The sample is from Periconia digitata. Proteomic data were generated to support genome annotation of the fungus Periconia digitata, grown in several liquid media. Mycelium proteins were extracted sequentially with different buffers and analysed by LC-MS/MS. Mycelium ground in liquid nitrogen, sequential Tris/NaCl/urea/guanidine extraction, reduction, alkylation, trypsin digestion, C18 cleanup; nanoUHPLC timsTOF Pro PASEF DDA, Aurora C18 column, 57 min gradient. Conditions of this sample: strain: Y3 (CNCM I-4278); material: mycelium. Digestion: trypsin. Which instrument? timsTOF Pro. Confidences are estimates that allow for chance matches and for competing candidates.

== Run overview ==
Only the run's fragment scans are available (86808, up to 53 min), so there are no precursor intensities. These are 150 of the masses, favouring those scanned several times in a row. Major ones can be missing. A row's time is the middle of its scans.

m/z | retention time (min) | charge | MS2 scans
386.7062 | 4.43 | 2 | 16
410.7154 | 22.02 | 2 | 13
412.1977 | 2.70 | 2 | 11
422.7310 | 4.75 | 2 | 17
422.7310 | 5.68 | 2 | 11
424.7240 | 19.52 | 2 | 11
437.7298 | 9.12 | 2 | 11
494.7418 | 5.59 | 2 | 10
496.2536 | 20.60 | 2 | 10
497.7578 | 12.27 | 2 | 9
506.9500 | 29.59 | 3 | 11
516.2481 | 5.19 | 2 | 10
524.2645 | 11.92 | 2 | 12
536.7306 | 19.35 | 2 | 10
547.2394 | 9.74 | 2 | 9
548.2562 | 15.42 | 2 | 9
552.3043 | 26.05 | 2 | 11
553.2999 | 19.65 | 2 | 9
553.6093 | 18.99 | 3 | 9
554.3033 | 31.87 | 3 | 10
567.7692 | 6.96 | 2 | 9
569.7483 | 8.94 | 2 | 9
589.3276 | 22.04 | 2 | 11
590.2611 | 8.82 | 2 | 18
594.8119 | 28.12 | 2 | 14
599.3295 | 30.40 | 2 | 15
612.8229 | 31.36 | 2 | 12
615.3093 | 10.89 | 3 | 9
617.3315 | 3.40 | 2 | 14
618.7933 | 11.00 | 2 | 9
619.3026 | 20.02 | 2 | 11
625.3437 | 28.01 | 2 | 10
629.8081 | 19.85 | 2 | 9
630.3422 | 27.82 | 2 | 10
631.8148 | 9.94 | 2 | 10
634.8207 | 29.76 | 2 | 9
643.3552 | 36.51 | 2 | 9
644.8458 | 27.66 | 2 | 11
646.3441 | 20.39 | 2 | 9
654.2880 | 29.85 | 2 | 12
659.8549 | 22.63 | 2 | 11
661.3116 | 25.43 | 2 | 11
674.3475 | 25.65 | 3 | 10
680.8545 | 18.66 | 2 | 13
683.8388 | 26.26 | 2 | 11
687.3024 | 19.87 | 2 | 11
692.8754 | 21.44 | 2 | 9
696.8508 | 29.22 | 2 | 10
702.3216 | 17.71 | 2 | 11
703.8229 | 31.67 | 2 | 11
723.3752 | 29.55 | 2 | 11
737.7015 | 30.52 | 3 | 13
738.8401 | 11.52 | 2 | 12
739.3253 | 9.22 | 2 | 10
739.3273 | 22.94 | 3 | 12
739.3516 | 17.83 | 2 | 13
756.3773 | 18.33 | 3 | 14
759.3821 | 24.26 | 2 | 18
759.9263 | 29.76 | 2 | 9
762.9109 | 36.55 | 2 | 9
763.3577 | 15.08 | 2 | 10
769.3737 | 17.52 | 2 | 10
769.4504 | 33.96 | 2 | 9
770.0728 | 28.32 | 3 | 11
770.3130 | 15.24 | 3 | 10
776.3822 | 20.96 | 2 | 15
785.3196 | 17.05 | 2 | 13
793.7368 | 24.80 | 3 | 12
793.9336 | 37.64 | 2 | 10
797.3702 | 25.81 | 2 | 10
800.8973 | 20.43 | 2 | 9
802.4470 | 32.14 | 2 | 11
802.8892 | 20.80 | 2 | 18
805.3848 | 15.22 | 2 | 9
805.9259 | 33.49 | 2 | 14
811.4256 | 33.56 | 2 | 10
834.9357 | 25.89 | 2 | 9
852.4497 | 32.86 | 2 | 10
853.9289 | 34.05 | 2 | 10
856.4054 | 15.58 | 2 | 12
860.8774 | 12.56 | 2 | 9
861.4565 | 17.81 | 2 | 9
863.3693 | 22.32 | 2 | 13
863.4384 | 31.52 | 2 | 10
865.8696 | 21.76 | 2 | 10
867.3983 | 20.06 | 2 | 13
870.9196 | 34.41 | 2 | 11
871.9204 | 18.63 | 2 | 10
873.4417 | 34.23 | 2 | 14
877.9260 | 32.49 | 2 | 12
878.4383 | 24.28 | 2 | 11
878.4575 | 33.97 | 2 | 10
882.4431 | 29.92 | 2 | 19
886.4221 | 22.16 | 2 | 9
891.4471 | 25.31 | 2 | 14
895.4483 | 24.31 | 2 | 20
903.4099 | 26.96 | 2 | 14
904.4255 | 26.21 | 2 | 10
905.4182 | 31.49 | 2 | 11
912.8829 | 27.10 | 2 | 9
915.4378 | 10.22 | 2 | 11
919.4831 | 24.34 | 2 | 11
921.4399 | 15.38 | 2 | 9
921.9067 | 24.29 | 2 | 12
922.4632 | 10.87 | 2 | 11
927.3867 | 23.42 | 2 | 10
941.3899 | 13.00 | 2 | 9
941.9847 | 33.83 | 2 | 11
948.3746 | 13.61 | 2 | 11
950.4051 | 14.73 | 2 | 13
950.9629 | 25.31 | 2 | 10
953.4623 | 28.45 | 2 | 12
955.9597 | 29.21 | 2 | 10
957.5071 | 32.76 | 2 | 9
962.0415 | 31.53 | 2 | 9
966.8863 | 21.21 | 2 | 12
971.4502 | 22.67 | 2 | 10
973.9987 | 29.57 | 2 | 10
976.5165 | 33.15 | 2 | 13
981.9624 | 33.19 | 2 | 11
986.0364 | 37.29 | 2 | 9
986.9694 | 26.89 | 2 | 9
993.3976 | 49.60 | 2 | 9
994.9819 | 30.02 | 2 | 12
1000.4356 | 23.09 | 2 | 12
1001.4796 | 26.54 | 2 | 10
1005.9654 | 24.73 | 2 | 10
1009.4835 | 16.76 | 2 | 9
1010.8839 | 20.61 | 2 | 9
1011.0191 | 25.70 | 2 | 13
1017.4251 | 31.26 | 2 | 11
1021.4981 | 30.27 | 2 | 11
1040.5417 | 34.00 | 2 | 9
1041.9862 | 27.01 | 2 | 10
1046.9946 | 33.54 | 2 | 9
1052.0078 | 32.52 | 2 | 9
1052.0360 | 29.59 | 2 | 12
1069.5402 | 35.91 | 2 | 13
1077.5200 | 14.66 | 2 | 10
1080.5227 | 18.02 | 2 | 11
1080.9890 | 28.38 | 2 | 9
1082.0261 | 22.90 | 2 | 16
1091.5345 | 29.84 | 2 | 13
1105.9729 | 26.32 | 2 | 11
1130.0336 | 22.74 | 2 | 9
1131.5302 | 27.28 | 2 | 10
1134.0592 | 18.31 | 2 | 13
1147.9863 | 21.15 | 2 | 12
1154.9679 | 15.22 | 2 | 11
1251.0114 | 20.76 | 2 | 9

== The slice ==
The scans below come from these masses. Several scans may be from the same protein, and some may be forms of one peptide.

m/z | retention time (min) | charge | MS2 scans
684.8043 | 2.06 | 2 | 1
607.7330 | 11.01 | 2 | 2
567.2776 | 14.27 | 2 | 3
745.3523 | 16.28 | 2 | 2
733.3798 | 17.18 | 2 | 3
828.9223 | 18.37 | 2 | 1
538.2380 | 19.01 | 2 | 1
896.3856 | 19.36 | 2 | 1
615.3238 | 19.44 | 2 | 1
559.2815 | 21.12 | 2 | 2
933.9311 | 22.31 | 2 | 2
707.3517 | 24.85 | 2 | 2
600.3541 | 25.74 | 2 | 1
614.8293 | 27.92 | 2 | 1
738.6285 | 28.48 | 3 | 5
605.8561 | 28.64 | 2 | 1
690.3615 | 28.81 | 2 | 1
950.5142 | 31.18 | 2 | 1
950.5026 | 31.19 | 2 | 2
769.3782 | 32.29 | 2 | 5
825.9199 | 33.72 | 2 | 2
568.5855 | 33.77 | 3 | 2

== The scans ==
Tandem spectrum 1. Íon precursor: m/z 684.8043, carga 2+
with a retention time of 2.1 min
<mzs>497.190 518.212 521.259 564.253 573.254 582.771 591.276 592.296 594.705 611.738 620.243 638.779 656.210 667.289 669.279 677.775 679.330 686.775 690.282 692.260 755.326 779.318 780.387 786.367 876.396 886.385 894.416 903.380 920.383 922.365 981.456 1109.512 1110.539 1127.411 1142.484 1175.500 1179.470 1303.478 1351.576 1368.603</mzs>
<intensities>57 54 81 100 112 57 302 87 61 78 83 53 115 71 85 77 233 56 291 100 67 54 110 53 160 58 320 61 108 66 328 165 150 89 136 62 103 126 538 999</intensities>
Assignments: 521.259 (y5), 592.296 (y6), 679.330 (y7), 690.282 (b7), 780.387 (y8), 876.396 (y9-H2O), 894.416 (y9), 981.456 (y10), 1109.512 (y11), 1368.603 (precursor)
ID: GMAQSNTSAASTSR, 99%
Protein: Actin-related protein 2/3 complex subunit 5 (PDIGIT_LOCUS6851, A0A9W4XUX1)

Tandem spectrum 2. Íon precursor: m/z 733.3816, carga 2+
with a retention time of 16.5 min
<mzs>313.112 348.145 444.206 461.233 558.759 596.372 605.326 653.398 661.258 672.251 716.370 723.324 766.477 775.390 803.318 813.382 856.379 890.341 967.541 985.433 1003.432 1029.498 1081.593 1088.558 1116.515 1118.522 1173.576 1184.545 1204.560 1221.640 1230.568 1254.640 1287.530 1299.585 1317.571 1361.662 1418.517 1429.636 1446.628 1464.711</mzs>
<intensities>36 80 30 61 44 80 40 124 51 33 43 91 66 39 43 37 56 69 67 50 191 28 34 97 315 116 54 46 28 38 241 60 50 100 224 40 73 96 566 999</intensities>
Assignments: 596.372 (y6), 605.326 (y12++), 653.398 (y7), 766.477 (y8), 813.382 (b9), 967.541 (y10), 1081.593 (y11)
ID: GGAAQNSNLGPPGVVK, 90%
Protein: Uncharacterized protein (PDIGIT_LOCUS14666, A0A9W4UTD4)

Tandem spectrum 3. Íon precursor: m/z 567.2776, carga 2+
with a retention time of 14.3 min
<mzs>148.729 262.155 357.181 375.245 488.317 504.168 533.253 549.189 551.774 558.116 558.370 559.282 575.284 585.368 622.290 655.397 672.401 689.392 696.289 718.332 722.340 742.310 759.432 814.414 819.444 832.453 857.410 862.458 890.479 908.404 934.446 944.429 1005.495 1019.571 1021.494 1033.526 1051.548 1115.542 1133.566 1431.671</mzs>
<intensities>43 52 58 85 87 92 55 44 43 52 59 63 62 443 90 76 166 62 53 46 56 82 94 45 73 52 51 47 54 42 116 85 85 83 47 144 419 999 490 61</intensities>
Assignments: 262.155 (y2), 488.317 (y4), 549.189 (b5), 585.368 (y5), 672.401 (y6), 742.310 (b7-NH3), 819.444 (y7), 1005.495 (y9)
ID: QADM(+15.99)SPILSR, 99%
Protein: Actin-related protein 2/3 complex subunit 5 (PDIGIT_LOCUS6851, A0A9W4XUX1)

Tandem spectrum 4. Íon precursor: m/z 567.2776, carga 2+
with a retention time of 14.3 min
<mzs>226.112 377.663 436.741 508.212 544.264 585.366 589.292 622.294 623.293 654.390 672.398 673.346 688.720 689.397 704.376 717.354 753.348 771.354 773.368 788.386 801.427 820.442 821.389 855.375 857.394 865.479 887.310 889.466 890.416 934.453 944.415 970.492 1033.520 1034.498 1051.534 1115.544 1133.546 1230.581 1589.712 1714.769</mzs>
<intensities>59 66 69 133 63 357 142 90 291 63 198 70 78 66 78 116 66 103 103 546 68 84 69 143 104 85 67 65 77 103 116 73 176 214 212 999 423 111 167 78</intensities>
Assignments: 585.366 (y5), 654.390 (y6-H2O), 672.398 (y6), 801.427 (y7-H2O), 855.375 (b8-NH3), 934.453 (y8)
ID: QADM(+15.99)SPILSR, 90%
Protein: Actin-related protein 2/3 complex subunit 5 (PDIGIT_LOCUS6851, A0A9W4XUX1)

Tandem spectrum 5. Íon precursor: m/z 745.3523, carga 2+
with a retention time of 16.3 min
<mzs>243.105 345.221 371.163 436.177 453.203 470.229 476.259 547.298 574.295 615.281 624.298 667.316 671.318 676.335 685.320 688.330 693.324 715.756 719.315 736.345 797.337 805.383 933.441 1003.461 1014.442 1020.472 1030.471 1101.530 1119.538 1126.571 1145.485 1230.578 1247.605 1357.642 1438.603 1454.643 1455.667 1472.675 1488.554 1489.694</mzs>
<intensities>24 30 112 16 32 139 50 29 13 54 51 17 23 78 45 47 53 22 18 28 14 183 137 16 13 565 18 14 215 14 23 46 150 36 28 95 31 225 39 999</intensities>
Assignments: 243.105 (b2), 345.221 (y3), 371.163 (b3), 453.203 (b4-NH3), 470.229 (b4), 476.259 (y4), 547.298 (y5), 624.298 (y11++), 667.316 (b6-H2O), 676.335 (y6), 685.320 (b6), 688.330 (y12++), 736.345 (precursor-H2O++), 797.337 (b7-NH3), 805.383 (y7), 933.441 (y8), 1014.442 (b9), 1020.472 (y9), 1101.530 (y10-H2O), 1119.538 (y10), 1145.485 (b10), 1230.578 (y11-NH3), 1247.605 (y11), 1357.642 (y12-H2O), 1489.694 (precursor)
ID: NQQVSQEEAMGLR, 99%
Protein: Cytochrome c oxidase assembly protein COX16, mitochondrial (PDIGIT_LOCUS13733, A0A9W4UPI7)

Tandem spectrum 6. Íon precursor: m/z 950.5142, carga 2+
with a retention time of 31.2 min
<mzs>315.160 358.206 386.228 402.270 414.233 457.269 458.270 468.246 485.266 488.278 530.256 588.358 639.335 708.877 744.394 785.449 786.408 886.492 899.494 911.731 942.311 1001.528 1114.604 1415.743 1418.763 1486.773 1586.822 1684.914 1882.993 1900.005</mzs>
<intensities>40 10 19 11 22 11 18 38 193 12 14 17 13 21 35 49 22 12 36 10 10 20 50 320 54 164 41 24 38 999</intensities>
Assignments: 315.160 (b3), 402.270 (y4), 414.233 (b4), 468.246 (b5-NH3), 485.266 (b5), 530.256 (int(PGFID)), 639.335 (b7), 785.449 (y8), 786.408 (b8), 886.492 (y9), 899.494 (b9), 1001.528 (y10), 1114.604 (y11), 1415.743 (y14), 1486.773 (y15), 1684.914 (y17), 1900.005 (precursor)
ID: TNVVAPGFIDTPTNAGVVK, 99%
Protein: Ketoreductase domain-containing protein (PDIGIT_LOCUS6838, A0A9W4UDM6)

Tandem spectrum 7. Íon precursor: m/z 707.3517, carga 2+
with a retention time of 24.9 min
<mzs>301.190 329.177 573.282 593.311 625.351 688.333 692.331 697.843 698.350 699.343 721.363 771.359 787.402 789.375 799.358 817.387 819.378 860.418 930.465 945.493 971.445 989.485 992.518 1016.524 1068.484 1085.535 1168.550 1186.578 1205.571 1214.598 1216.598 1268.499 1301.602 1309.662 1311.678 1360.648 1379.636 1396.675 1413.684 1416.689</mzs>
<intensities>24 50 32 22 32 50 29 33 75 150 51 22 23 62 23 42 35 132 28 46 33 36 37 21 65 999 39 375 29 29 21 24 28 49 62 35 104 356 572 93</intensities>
Assignments: 301.190 (a3), 329.177 (b3), 688.333 (y6), 698.350 (precursor-H2O++), 771.359 (y7-H2O), 789.375 (y7), 860.418 (y8), 930.465 (b9), 971.445 (y9-NH3), 1068.484 (y10-NH3), 1085.535 (y10), 1168.550 (y11-H2O), 1186.578 (y11)
ID: NLTPQATGFSQIH, 99%
Protein: Actin-related protein 2/3 complex subunit 5 (PDIGIT_LOCUS6851, A0A9W4XUX1)

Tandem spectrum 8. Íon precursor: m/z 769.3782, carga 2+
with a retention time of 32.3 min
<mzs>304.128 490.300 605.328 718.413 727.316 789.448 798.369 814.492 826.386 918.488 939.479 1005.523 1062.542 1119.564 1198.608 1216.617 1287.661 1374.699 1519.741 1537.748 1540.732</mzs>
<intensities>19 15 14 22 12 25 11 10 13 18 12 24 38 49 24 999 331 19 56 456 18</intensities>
Assignments: 304.128 (b3-H2O), 490.300 (y4), 605.328 (y5), 718.413 (y6), 789.448 (y7), 918.488 (y8), 1005.523 (y9), 1062.542 (y10), 1119.564 (y11), 1198.608 (y12-H2O), 1216.617 (y12), 1287.661 (y13), 1537.748 (precursor)
ID: YSAPGGSEALDVLMK, 99%
Protein: Actin-related protein 2/3 complex subunit 5 (PDIGIT_LOCUS6851, A0A9W4XUX1)

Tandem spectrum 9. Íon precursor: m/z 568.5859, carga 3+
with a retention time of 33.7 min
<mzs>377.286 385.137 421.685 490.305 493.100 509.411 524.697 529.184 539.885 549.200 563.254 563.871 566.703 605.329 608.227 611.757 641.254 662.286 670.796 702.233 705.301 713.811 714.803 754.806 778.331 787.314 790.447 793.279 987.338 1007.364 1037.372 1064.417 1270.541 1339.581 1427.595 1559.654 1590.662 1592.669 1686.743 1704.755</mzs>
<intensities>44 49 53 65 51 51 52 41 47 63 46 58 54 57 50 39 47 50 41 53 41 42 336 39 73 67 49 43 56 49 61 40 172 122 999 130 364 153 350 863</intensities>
Assignments: 490.305 (y4), 605.329 (y5), 670.796 (y13++), 705.301 (y14-H2O++), 787.314 (y15-NH3++), 1427.595 (y14), 1590.662 (y15)
ID: IYSAPGGSEALDVLMK with an iron(III) ion in place of three protons (+52.911 Da); the site is not settled, 40% / none of these, 60%
Protein: Actin-related protein 2/3 complex subunit 5 (PDIGIT_LOCUS6851, A0A9W4XUX1), if the peptide is right

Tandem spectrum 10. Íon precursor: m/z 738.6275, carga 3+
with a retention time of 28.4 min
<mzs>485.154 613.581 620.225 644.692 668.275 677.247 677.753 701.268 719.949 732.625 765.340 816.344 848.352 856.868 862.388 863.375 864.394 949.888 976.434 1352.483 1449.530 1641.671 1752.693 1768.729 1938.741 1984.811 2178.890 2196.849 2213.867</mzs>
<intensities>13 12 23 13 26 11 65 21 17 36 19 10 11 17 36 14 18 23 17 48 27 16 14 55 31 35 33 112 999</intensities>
Assignments: 485.154 (b6-H2O), 732.625 (precursor-H2O+++), 765.340 (y7), 862.388 (y8), 976.434 (y9), 1352.483 (b14), 1449.530 (b15), 1768.729 (y17), 1938.741 (b20), 1984.811 (y19), 2213.867 (precursor)
ID: GGDSEGALQGALENPPYGGDEK and an iron(III) ion in place of three protons (+52.911 Da), position not fixed by the fragments, 40% / none of these, 60%
Protein: Actin-related protein 2/3 complex subunit 5 (PDIGIT_LOCUS6851, A0A9W4XUX1), if the peptide is right

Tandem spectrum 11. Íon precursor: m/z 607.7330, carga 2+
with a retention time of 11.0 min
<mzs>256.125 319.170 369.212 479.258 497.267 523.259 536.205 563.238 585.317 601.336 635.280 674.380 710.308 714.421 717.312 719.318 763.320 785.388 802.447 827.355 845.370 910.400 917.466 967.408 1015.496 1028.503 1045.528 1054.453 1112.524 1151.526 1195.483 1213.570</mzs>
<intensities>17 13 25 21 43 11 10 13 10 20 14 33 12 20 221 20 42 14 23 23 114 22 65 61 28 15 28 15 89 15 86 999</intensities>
Assignments: 563.238 (y5), 763.320 (y7), 910.400 (y8), 967.408 (y9), 1054.453 (y10)
ID: C(+57.02)SGFEATDDGR, 90%
Protein: Zn(2)-C6 fungal-type domain-containing protein (PDIGIT_LOCUS12440, A0A9W4UR61)

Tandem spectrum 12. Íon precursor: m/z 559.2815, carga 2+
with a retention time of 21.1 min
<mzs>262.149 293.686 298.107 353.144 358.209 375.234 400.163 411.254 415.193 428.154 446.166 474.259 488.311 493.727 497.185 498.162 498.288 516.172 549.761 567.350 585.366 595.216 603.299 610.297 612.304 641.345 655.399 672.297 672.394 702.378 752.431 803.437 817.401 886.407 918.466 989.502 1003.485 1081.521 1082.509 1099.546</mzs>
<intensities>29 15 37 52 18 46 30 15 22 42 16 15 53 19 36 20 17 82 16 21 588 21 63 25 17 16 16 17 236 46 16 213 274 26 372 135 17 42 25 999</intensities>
Relative to scan 3, the neutral mass is about 15.99 Da lighter. Shared peaks include scan 3's y2, y4, y5 and y6. Shifted by that mass: scan 3's y7 to 803.437, y9 to 989.502.
Assignments: 262.149 (y2), 358.209 (y3-NH3), 375.234 (y3), 411.254 (int(SPIL)), 428.154 (b4-H2O), 446.166 (b4), 488.311 (y4), 516.172 (b5-NH3), 567.350 (y5-H2O), 585.366 (y5), 672.394 (y6), 803.437 (y7), 918.466 (y8), 989.502 (y9)
ID: QADMSPILSR, 99%
Protein: Actin-related protein 2/3 complex subunit 5 (PDIGIT_LOCUS6851, A0A9W4XUX1)

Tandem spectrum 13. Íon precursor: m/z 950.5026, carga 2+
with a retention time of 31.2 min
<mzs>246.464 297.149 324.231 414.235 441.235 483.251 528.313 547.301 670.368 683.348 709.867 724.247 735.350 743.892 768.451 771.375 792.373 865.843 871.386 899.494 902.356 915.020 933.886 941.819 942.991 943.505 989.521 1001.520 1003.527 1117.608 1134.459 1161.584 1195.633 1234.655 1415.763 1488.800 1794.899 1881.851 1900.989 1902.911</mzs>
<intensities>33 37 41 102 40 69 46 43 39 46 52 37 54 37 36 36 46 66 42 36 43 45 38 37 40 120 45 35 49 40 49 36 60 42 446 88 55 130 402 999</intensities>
Same precursor as scan 6 and at about the same time. Recurring here: that scan's b4, b9, y10 and y14.
Assignments: 297.149 (b3-H2O), 414.235 (b4), 743.892 (y15++), 899.494 (b9), 1001.520 (y10), 1415.763 (y14)
ID: TNVVAPGFIDTPTNAGVVK, 60% / none of these, 40%
Protein: Ketoreductase domain-containing protein (PDIGIT_LOCUS6838, A0A9W4UDM6), if the peptide is right

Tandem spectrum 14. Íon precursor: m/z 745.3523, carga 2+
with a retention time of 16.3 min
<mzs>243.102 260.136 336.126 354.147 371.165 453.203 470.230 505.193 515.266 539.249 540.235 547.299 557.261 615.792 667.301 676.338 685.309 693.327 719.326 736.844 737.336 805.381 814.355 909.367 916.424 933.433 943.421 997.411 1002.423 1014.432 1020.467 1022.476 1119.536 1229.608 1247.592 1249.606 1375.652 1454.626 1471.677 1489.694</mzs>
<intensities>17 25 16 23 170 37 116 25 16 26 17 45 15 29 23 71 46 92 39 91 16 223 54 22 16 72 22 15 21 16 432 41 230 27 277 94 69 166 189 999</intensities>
Same precursor as scan 5 and at about the same time. Shared peaks include that scan's b9, y5, y6, y7, y8, y9, y10 and y11.
Assignments: 243.102 (b2), 371.165 (b3), 453.203 (b4-NH3), 470.230 (b4), 539.249 (b5-H2O), 540.235 (b5-NH3), 547.299 (y5), 557.261 (b5), 615.792 (y11-NH3++), 667.301 (b6-H2O), 676.338 (y6), 685.309 (b6), 736.844 (precursor-NH3++), 805.381 (y7), 814.355 (b7), 933.433 (y8), 997.411 (b9-NH3), 1014.432 (b9), 1020.467 (y9), 1119.536 (y10), 1247.592 (y11), 1375.652 (y12), 1489.694 (precursor)
ID: NQQVSQEEAMGLR, 99%
Protein: Cytochrome c oxidase assembly protein COX16, mitochondrial (PDIGIT_LOCUS13733, A0A9W4UPI7)

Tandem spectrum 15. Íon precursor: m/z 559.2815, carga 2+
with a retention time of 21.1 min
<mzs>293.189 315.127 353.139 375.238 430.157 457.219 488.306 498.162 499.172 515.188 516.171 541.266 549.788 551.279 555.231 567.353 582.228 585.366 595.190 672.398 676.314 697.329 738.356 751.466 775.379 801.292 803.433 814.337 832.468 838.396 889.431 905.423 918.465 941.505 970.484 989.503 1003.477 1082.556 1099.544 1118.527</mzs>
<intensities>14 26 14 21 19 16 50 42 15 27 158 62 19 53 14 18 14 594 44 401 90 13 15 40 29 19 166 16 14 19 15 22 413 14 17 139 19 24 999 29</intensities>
The same precursor as scan 12 and at about the same time. Recurring here: scan 12's y3, y5, y6, y7, y8 and y9.
Assignments: 293.189 (y5++), 315.127 (b3), 375.238 (y3), 515.188 (b5-H2O), 516.171 (b5-NH3), 567.353 (y5-H2O), 585.366 (y5), 672.398 (y6), 803.433 (y7), 838.396 (b8-H2O), 918.465 (y8), 989.503 (y9)
ID: QADMSPILSR, 99%
Protein: Actin-related protein 2/3 complex subunit 5 (PDIGIT_LOCUS6851, A0A9W4XUX1)

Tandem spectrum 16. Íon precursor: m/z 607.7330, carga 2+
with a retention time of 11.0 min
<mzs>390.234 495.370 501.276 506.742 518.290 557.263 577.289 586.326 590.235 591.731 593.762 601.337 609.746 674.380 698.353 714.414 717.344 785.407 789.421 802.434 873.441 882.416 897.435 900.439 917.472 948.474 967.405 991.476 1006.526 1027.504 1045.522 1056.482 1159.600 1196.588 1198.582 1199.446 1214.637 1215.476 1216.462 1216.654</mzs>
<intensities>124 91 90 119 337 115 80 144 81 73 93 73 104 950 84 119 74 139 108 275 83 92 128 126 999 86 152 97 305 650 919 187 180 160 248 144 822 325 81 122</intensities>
Assignments: 967.405 (y9)
ID: C(+57.02)SGFEATDDGR, 60% / none of these, 40%
Protein: Zn(2)-C6 fungal-type domain-containing protein (PDIGIT_LOCUS12440, A0A9W4UR61), if the peptide is right
Likely also present: GIQDQGVQATAK (2+), giving 390.234 (y4), 518.290 (y5), 674.380 (y7), 917.472 (y9), 1045.522 (y10)

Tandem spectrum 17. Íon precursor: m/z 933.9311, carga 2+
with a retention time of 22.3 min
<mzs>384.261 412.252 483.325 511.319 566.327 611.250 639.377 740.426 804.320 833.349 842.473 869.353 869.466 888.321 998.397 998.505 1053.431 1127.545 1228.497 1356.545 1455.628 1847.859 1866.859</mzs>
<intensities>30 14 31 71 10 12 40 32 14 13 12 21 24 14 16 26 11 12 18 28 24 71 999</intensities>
Assignments: 412.252 (b4), 483.325 (a5), 511.319 (b5), 639.377 (b6), 740.426 (b7), 869.353 (y7), 869.466 (b8), 998.397 (y8), 998.505 (b9), 1127.545 (b10), 1228.497 (y10), 1356.545 (y11), 1866.859 (precursor)
ID: LGQIVQTEEEEDYSAR, 90%
Protein: Uncharacterized protein (PDIGIT_LOCUS3562, A0A9W4U6V5)

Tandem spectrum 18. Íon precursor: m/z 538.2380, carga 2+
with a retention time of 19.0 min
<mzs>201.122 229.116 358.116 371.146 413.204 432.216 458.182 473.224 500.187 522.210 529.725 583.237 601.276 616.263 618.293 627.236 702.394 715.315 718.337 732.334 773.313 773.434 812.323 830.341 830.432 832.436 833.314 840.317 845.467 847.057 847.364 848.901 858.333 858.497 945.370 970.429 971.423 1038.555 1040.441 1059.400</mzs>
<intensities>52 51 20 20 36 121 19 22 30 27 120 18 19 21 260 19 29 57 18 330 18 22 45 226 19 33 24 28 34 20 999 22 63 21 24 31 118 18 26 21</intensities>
Assignments: 201.122 (a2), 229.116 (b2), 432.216 (y3), 458.182 (b4), 529.725 (precursor-NH3++), 618.293 (y4), 627.236 (b5-NH3), 715.315 (y5-NH3), 732.334 (y5), 830.341 (y6-NH3), 847.364 (y6)
ID: DIDNWEQR, 99%
Protein: Cytochrome c oxidase assembly protein COX16, mitochondrial (PDIGIT_LOCUS13733, A0A9W4UPI7)

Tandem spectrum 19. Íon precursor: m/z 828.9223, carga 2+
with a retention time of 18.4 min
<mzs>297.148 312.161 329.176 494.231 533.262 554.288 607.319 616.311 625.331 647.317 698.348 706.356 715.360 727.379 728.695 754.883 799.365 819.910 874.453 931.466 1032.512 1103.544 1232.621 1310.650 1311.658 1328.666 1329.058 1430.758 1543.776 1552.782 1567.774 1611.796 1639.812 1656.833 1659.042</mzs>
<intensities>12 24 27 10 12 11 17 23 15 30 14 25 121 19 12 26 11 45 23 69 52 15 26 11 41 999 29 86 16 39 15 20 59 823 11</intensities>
Compared with scan 7, this peptide measures about 243.14 Da heavier. Recurring here: that scan's b3. Shifted by that mass: that scan's y6 to 931.466 (y8 here), y7 to 1032.512 (y9 here), y8 to 1103.544 (y10 here), y10 to 1328.666 (y12 here).
Assignments: 312.161 (b3-NH3), 329.176 (b3), 554.288 (b5), 607.319 (b6-H2O), 616.311 (y11++), 625.331 (b6), 698.348 (b13++), 706.356 (y13-H2O++), 715.360 (y13++), 727.379 (y6), 819.910 (precursor-H2O++), 874.453 (y7), 931.466 (y8), 1032.512 (y9), 1103.544 (y10), 1310.650 (y12-H2O), 1311.658 (y12-NH3), 1328.666 (y12), 1656.833 (precursor)
ID: NLTPQATGFSQIHSR, 99%
Protein: Actin-related protein 2/3 complex subunit 5 (PDIGIT_LOCUS6851, A0A9W4XUX1)

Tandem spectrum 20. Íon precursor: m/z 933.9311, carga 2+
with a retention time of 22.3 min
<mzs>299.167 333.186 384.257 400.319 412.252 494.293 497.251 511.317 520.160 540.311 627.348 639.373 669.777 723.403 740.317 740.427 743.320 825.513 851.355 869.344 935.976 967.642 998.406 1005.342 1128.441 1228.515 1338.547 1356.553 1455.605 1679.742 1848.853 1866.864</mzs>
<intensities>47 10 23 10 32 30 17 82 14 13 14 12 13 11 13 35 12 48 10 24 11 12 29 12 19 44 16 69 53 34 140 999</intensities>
The same precursor as scan 17 and at about the same time. Recurring here: scan 17's b4, b5, b6, b7, y7, y8, y10 and y11.
Assignments: 299.167 (b3), 333.186 (y3), 384.257 (a4), 412.252 (b4), 494.293 (b5-NH3), 511.317 (b5), 639.373 (b6), 669.777 (y11-H2O++), 723.403 (b7-NH3), 740.317 (y6), 740.427 (b7), 851.355 (y7-H2O), 869.344 (y7), 998.406 (y8), 1228.515 (y10), 1338.547 (y11-H2O), 1356.553 (y11), 1455.605 (y12), 1679.742 (y14-NH3), 1866.864 (precursor)
ID: LGQIVQTEEEEDYSAR, 99%
Protein: Uncharacterized protein (PDIGIT_LOCUS3562, A0A9W4U6V5)

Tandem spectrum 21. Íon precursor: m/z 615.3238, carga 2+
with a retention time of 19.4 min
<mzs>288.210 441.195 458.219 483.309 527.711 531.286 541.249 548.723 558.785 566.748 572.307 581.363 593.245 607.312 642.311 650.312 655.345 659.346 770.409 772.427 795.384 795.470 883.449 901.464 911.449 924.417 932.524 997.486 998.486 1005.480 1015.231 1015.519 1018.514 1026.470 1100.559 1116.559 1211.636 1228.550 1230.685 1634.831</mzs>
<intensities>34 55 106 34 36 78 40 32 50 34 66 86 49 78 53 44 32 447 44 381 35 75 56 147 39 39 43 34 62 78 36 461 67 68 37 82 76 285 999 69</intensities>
Assignments: 441.195 (b4-NH3), 458.219 (b4), 531.286 (y4), 558.785 (y9++), 642.311 (y5-NH3), 659.346 (y5), 772.427 (y6), 795.384 (b7-H2O), 883.449 (y7-H2O), 901.464 (y7), 998.486 (y8-NH3), 1015.519 (y8), 1116.559 (y9)
ID: ITNEIQNELR, 99%
Protein: Uncharacterized protein (PDIGIT_LOCUS3562, A0A9W4U6V5)

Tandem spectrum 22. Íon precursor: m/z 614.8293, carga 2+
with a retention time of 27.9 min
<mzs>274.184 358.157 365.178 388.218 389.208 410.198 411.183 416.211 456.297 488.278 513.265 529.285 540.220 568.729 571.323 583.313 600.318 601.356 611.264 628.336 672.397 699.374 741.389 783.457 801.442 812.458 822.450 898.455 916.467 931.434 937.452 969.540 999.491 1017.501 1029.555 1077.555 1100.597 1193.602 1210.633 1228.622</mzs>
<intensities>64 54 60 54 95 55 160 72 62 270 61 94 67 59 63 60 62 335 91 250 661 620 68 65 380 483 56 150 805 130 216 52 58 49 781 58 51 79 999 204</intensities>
Assignments: 274.184 (y2), 358.157 (int(LDE)), 389.208 (y3), 410.198 (b4-H2O), 411.183 (b4-NH3), 488.278 (y4), 540.220 (b5-NH3), 601.356 (y5), 611.264 (b6-NH3), 672.397 (y6), 741.389 (b7), 801.442 (y7), 822.450 (b8-H2O), 898.455 (y8-H2O), 916.467 (y8), 937.452 (b9-H2O), 1029.555 (y9), 1100.597 (y10)
ID: QALDEAIVDVR, 99%
Protein: Uncharacterized protein (PDIGIT_LOCUS3562, A0A9W4U6V5)

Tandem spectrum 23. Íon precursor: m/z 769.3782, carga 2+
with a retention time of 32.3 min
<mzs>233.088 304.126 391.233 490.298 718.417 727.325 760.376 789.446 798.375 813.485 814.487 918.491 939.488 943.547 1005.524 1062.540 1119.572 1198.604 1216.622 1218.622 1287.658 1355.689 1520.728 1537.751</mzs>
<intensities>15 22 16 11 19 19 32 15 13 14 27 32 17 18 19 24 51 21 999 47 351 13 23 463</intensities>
The same precursor as scan 8 and at about the same time. Recurring here: scan 8's y6, y7, y8, y9, y10, y11, y12 and y13.
Assignments: 233.088 (b2-H2O), 304.126 (b3-H2O), 391.233 (y3), 490.298 (y4), 718.417 (y6), 760.376 (precursor-H2O++), 789.446 (y7), 918.491 (y8), 1005.524 (y9), 1062.540 (y10), 1119.572 (y11), 1198.604 (y12-H2O), 1216.622 (y12), 1287.658 (y13), 1537.751 (precursor)
ID: YSAPGGSEALDVLMK, 99%
Protein: Actin-related protein 2/3 complex subunit 5 (PDIGIT_LOCUS6851, A0A9W4XUX1)

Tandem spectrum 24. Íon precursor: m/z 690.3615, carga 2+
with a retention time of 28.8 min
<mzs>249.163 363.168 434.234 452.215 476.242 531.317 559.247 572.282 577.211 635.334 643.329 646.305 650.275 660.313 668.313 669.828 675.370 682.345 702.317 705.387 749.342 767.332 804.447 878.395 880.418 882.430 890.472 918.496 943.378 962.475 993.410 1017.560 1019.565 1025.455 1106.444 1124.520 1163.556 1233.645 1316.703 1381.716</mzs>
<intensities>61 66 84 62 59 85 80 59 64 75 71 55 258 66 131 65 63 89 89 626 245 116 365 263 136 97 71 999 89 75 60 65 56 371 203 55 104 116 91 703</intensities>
Assignments: 363.168 (b4), 531.317 (y5), 559.247 (b6-NH3), 705.387 (y7), 804.447 (y8), 918.496 (y9), 962.475 (b10), 1017.560 (y10), 1233.645 (y12-H2O)
ID: GASFVNVSSISGVR, 90%
Protein: Ketoreductase domain-containing protein (PDIGIT_LOCUS6838, A0A9W4UDM6)

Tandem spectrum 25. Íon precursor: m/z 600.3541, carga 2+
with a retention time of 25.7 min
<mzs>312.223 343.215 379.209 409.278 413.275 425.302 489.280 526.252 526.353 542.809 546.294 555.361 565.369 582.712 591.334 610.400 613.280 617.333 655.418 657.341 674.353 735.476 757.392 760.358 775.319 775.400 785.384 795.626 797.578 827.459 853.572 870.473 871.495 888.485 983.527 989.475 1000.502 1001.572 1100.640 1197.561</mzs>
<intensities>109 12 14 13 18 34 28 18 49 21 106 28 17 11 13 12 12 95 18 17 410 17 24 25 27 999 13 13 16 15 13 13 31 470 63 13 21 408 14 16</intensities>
Assignments: 312.223 (b3), 425.302 (b4), 489.280 (y5), 526.353 (b5), 546.294 (y6), 565.369 (b6-H2O), 617.333 (y7), 657.341 (y8-NH3), 674.353 (y8), 757.392 (y9-H2O), 775.400 (y9), 870.473 (y10-H2O), 888.485 (y10), 1001.572 (y11), 1100.640 (y12)
ID: VVLITGAGSGIGR, 99%
Protein: Ketoreductase domain-containing protein (PDIGIT_LOCUS6838, A0A9W4UDM6)

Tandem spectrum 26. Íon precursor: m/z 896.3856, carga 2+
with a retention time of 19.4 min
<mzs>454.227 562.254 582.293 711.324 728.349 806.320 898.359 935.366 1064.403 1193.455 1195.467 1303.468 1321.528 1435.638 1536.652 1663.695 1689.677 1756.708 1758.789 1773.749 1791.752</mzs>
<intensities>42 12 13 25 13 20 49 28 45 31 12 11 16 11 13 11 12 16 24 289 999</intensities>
Assignments: 454.227 (b4-NH3), 562.254 (y5), 582.293 (b5-NH3), 711.324 (b6-NH3), 728.349 (b6), 806.320 (y7), 935.366 (y8), 1064.403 (y9), 1193.455 (y10), 1321.528 (y11), 1663.695 (y14), 1791.752 (precursor)
ID: QQTLQEEEDEDGWGK, 99%
Protein: Uncharacterized protein (PDIGIT_LOCUS14666, A0A9W4UTD4)

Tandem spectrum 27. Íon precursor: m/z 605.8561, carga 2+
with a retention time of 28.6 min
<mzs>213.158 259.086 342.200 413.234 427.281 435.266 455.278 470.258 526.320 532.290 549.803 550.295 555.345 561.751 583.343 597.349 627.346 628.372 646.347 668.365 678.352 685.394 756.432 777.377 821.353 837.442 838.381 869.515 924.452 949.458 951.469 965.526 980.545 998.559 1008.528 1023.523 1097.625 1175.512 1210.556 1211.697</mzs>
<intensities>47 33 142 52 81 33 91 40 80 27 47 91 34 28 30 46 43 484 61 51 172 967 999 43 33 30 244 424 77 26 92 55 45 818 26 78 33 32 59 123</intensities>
Assignments: 213.158 (b2), 342.200 (b3), 413.234 (int(VEIA)), 435.266 (y9++), 455.278 (b4), 526.320 (b5), 555.345 (a6), 583.343 (b6), 597.349 (precursor-NH3++), 628.372 (y6), 668.365 (y7-NH3), 685.394 (y7), 756.432 (y8), 869.515 (y9), 980.545 (y10-H2O), 998.559 (y10), 1097.625 (y11)
ID: LVEIAGPGSIVR, 99%
Protein: Actin-related protein 2/3 complex subunit 5 (PDIGIT_LOCUS6851, A0A9W4XUX1)

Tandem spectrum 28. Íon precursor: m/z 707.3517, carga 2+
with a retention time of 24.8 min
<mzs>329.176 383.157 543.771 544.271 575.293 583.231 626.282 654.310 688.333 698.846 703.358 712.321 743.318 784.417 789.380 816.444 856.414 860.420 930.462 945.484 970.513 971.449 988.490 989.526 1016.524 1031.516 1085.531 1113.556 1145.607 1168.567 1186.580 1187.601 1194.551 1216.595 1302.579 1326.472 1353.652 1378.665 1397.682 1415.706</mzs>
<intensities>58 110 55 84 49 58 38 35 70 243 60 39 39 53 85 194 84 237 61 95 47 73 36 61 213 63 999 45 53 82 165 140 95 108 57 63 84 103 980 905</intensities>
The same precursor as scan 7 and at about the same time. Recurring here: that scan's b3, b9, y6, y7, y8, y10 and y11.
Assignments: 329.176 (b3), 688.333 (y6), 698.846 (precursor-NH3++), 789.380 (y7), 860.420 (y8), 930.462 (b9), 971.449 (y9-NH3), 988.490 (y9), 1085.531 (y10), 1168.567 (y11-H2O), 1186.580 (y11)
ID: NLTPQATGFSQIH, 99%
Protein: Actin-related protein 2/3 complex subunit 5 (PDIGIT_LOCUS6851, A0A9W4XUX1)

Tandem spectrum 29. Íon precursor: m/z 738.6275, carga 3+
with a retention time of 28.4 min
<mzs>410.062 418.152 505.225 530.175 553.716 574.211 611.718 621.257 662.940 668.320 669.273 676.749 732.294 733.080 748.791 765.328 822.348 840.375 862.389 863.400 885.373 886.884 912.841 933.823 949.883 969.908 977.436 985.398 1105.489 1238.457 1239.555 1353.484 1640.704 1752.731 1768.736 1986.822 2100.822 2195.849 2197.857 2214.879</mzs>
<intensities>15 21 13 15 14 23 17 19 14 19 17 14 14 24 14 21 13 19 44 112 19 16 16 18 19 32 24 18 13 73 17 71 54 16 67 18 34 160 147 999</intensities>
Assignments: 505.225 (y5), 574.211 (b7), 669.273 (b8-H2O), 765.328 (y7), 862.389 (y8), 1238.457 (b13), 1640.704 (y15), 1768.736 (y17)
ID: GGDSEGALQGALENPPYGGDEK with an iron(III) ion in place of three protons (+52.911 Da); the site is not settled, 40% / none of these, 60%
Protein: Actin-related protein 2/3 complex subunit 5 (PDIGIT_LOCUS6851, A0A9W4XUX1), if the peptide is right

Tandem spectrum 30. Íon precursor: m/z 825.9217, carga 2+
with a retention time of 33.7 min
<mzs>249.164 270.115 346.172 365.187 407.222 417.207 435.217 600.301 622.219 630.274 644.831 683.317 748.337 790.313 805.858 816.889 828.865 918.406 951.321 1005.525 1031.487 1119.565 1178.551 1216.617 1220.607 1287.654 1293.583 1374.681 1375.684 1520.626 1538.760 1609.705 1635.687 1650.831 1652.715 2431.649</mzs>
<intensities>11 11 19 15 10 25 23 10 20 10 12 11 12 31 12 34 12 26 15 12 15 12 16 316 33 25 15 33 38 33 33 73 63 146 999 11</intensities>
Compared with scan 8, the neutral mass is about 113.09 Da heavier. The peaks in common include scan 8's y9, y11, y12 and y13.
Assignments: 346.172 (b3-H2O), 417.207 (b4-H2O), 435.217 (b4), 600.301 (y12-NH3++), 1005.525 (y9), 1119.565 (y11), 1216.617 (y12), 1287.654 (y13), 1374.681 (y14), 1375.684 (y14 isotope), 1650.831 (precursor)
ID: IYSAPGGSEALDVLMK, 90%
Protein: Actin-related protein 2/3 complex subunit 5 (PDIGIT_LOCUS6851, A0A9W4XUX1)

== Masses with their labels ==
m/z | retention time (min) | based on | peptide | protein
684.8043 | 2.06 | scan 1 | GMAQSNTSAASTSR | Actin-related protein 2/3 complex subunit 5 (A0A9W4XUX1)
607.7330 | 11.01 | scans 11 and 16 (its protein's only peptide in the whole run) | C(+57.02)SGFEATDDGR | Zn(2)-C6 fungal-type domain-containing protein (A0A9W4UR61) (rests on one peptide)
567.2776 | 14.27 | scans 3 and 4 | QADM(+15.99)SPILSR | Actin-related protein 2/3 complex subunit 5 (A0A9W4XUX1)
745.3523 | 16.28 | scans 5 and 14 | NQQVSQEEAMGLR | Cytochrome c oxidase assembly protein COX16, mitochondrial (A0A9W4UPI7)
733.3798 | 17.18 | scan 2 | GGAAQNSNLGPPGVVK | Uncharacterized protein (A0A9W4UTD4)
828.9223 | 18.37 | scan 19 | NLTPQATGFSQIHSR | Actin-related protein 2/3 complex subunit 5 (A0A9W4XUX1)
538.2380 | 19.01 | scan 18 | DIDNWEQR | Cytochrome c oxidase assembly protein COX16, mitochondrial (A0A9W4UPI7)
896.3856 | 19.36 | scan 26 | QQTLQEEEDEDGWGK | Uncharacterized protein (A0A9W4UTD4)
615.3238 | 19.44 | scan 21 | ITNEIQNELR | Uncharacterized protein (A0A9W4U6V5)
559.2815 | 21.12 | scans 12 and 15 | QADMSPILSR | Actin-related protein 2/3 complex subunit 5 (A0A9W4XUX1)
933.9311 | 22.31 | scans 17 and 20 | LGQIVQTEEEEDYSAR | Uncharacterized protein (A0A9W4U6V5)
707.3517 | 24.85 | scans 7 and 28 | NLTPQATGFSQIH | Actin-related protein 2/3 complex subunit 5 (A0A9W4XUX1)
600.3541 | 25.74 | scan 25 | VVLITGAGSGIGR | Ketoreductase domain-containing protein (A0A9W4UDM6)
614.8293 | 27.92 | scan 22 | QALDEAIVDVR | Uncharacterized protein (A0A9W4U6V5)
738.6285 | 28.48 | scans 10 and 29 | GGDSEGALQGALENPPYGGDEK + an iron(III) ion in place of three protons (+52.911 Da) (site open) (only a guess) | Actin-related protein 2/3 complex subunit 5 (A0A9W4XUX1), if the peptide is right
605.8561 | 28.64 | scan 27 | LVEIAGPGSIVR | Actin-related protein 2/3 complex subunit 5 (A0A9W4XUX1)
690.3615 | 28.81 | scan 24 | GASFVNVSSISGVR | Ketoreductase domain-containing protein (A0A9W4UDM6)
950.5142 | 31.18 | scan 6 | TNVVAPGFIDTPTNAGVVK | Ketoreductase domain-containing protein (A0A9W4UDM6)
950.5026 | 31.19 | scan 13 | TNVVAPGFIDTPTNAGVVK (uncertain) | Ketoreductase domain-containing protein (A0A9W4UDM6), if the peptide is right
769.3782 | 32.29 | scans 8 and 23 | YSAPGGSEALDVLMK | Actin-related protein 2/3 complex subunit 5 (A0A9W4XUX1)
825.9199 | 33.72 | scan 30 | IYSAPGGSEALDVLMK | Actin-related protein 2/3 complex subunit 5 (A0A9W4XUX1)
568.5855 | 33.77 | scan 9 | IYSAPGGSEALDVLMK with an iron(III) ion in place of three protons (+52.911 Da); the site is not settled (only a guess) | Actin-related protein 2/3 complex subunit 5 (A0A9W4XUX1), if the peptide is right

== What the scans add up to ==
- Scans 1, 3, 4, 7, 8, 12, 15, 19, 23, 27, 28 and 30: 7 peptides of Actin-related protein 2/3 complex subunit 5 (PDIGIT_LOCUS6851, A0A9W4XUX1). These scans cover residues 91-116, 121-149 and 169-180 of its 188 residues. Scans 9, 10 and 29 may belong here too.
- Scans 2 and 26: 2 peptides of Uncharacterized protein (PDIGIT_LOCUS14666, A0A9W4UTD4). These scans cover residues 909-924 and 935-949 of its 991 residues.
- Scans 5, 14 and 18: 2 peptides of Cytochrome c oxidase assembly protein COX16, mitochondrial (PDIGIT_LOCUS13733, A0A9W4UPI7). These scans cover residues 63-75 and 95-102 of its 116 residues.
- Scans 6, 24 and 25: 3 peptides of Ketoreductase domain-containing protein (PDIGIT_LOCUS6838, A0A9W4UDM6). These scans cover residues 9-21, 134-147 and 180-198 of its 263 residues. Scan 13 may belong here too.
- Scans 17, 20, 21 and 22: 3 peptides of Uncharacterized protein (PDIGIT_LOCUS3562, A0A9W4U6V5). These scans cover residues 172-187, 217-226 and 762-772 of its 1081 residues.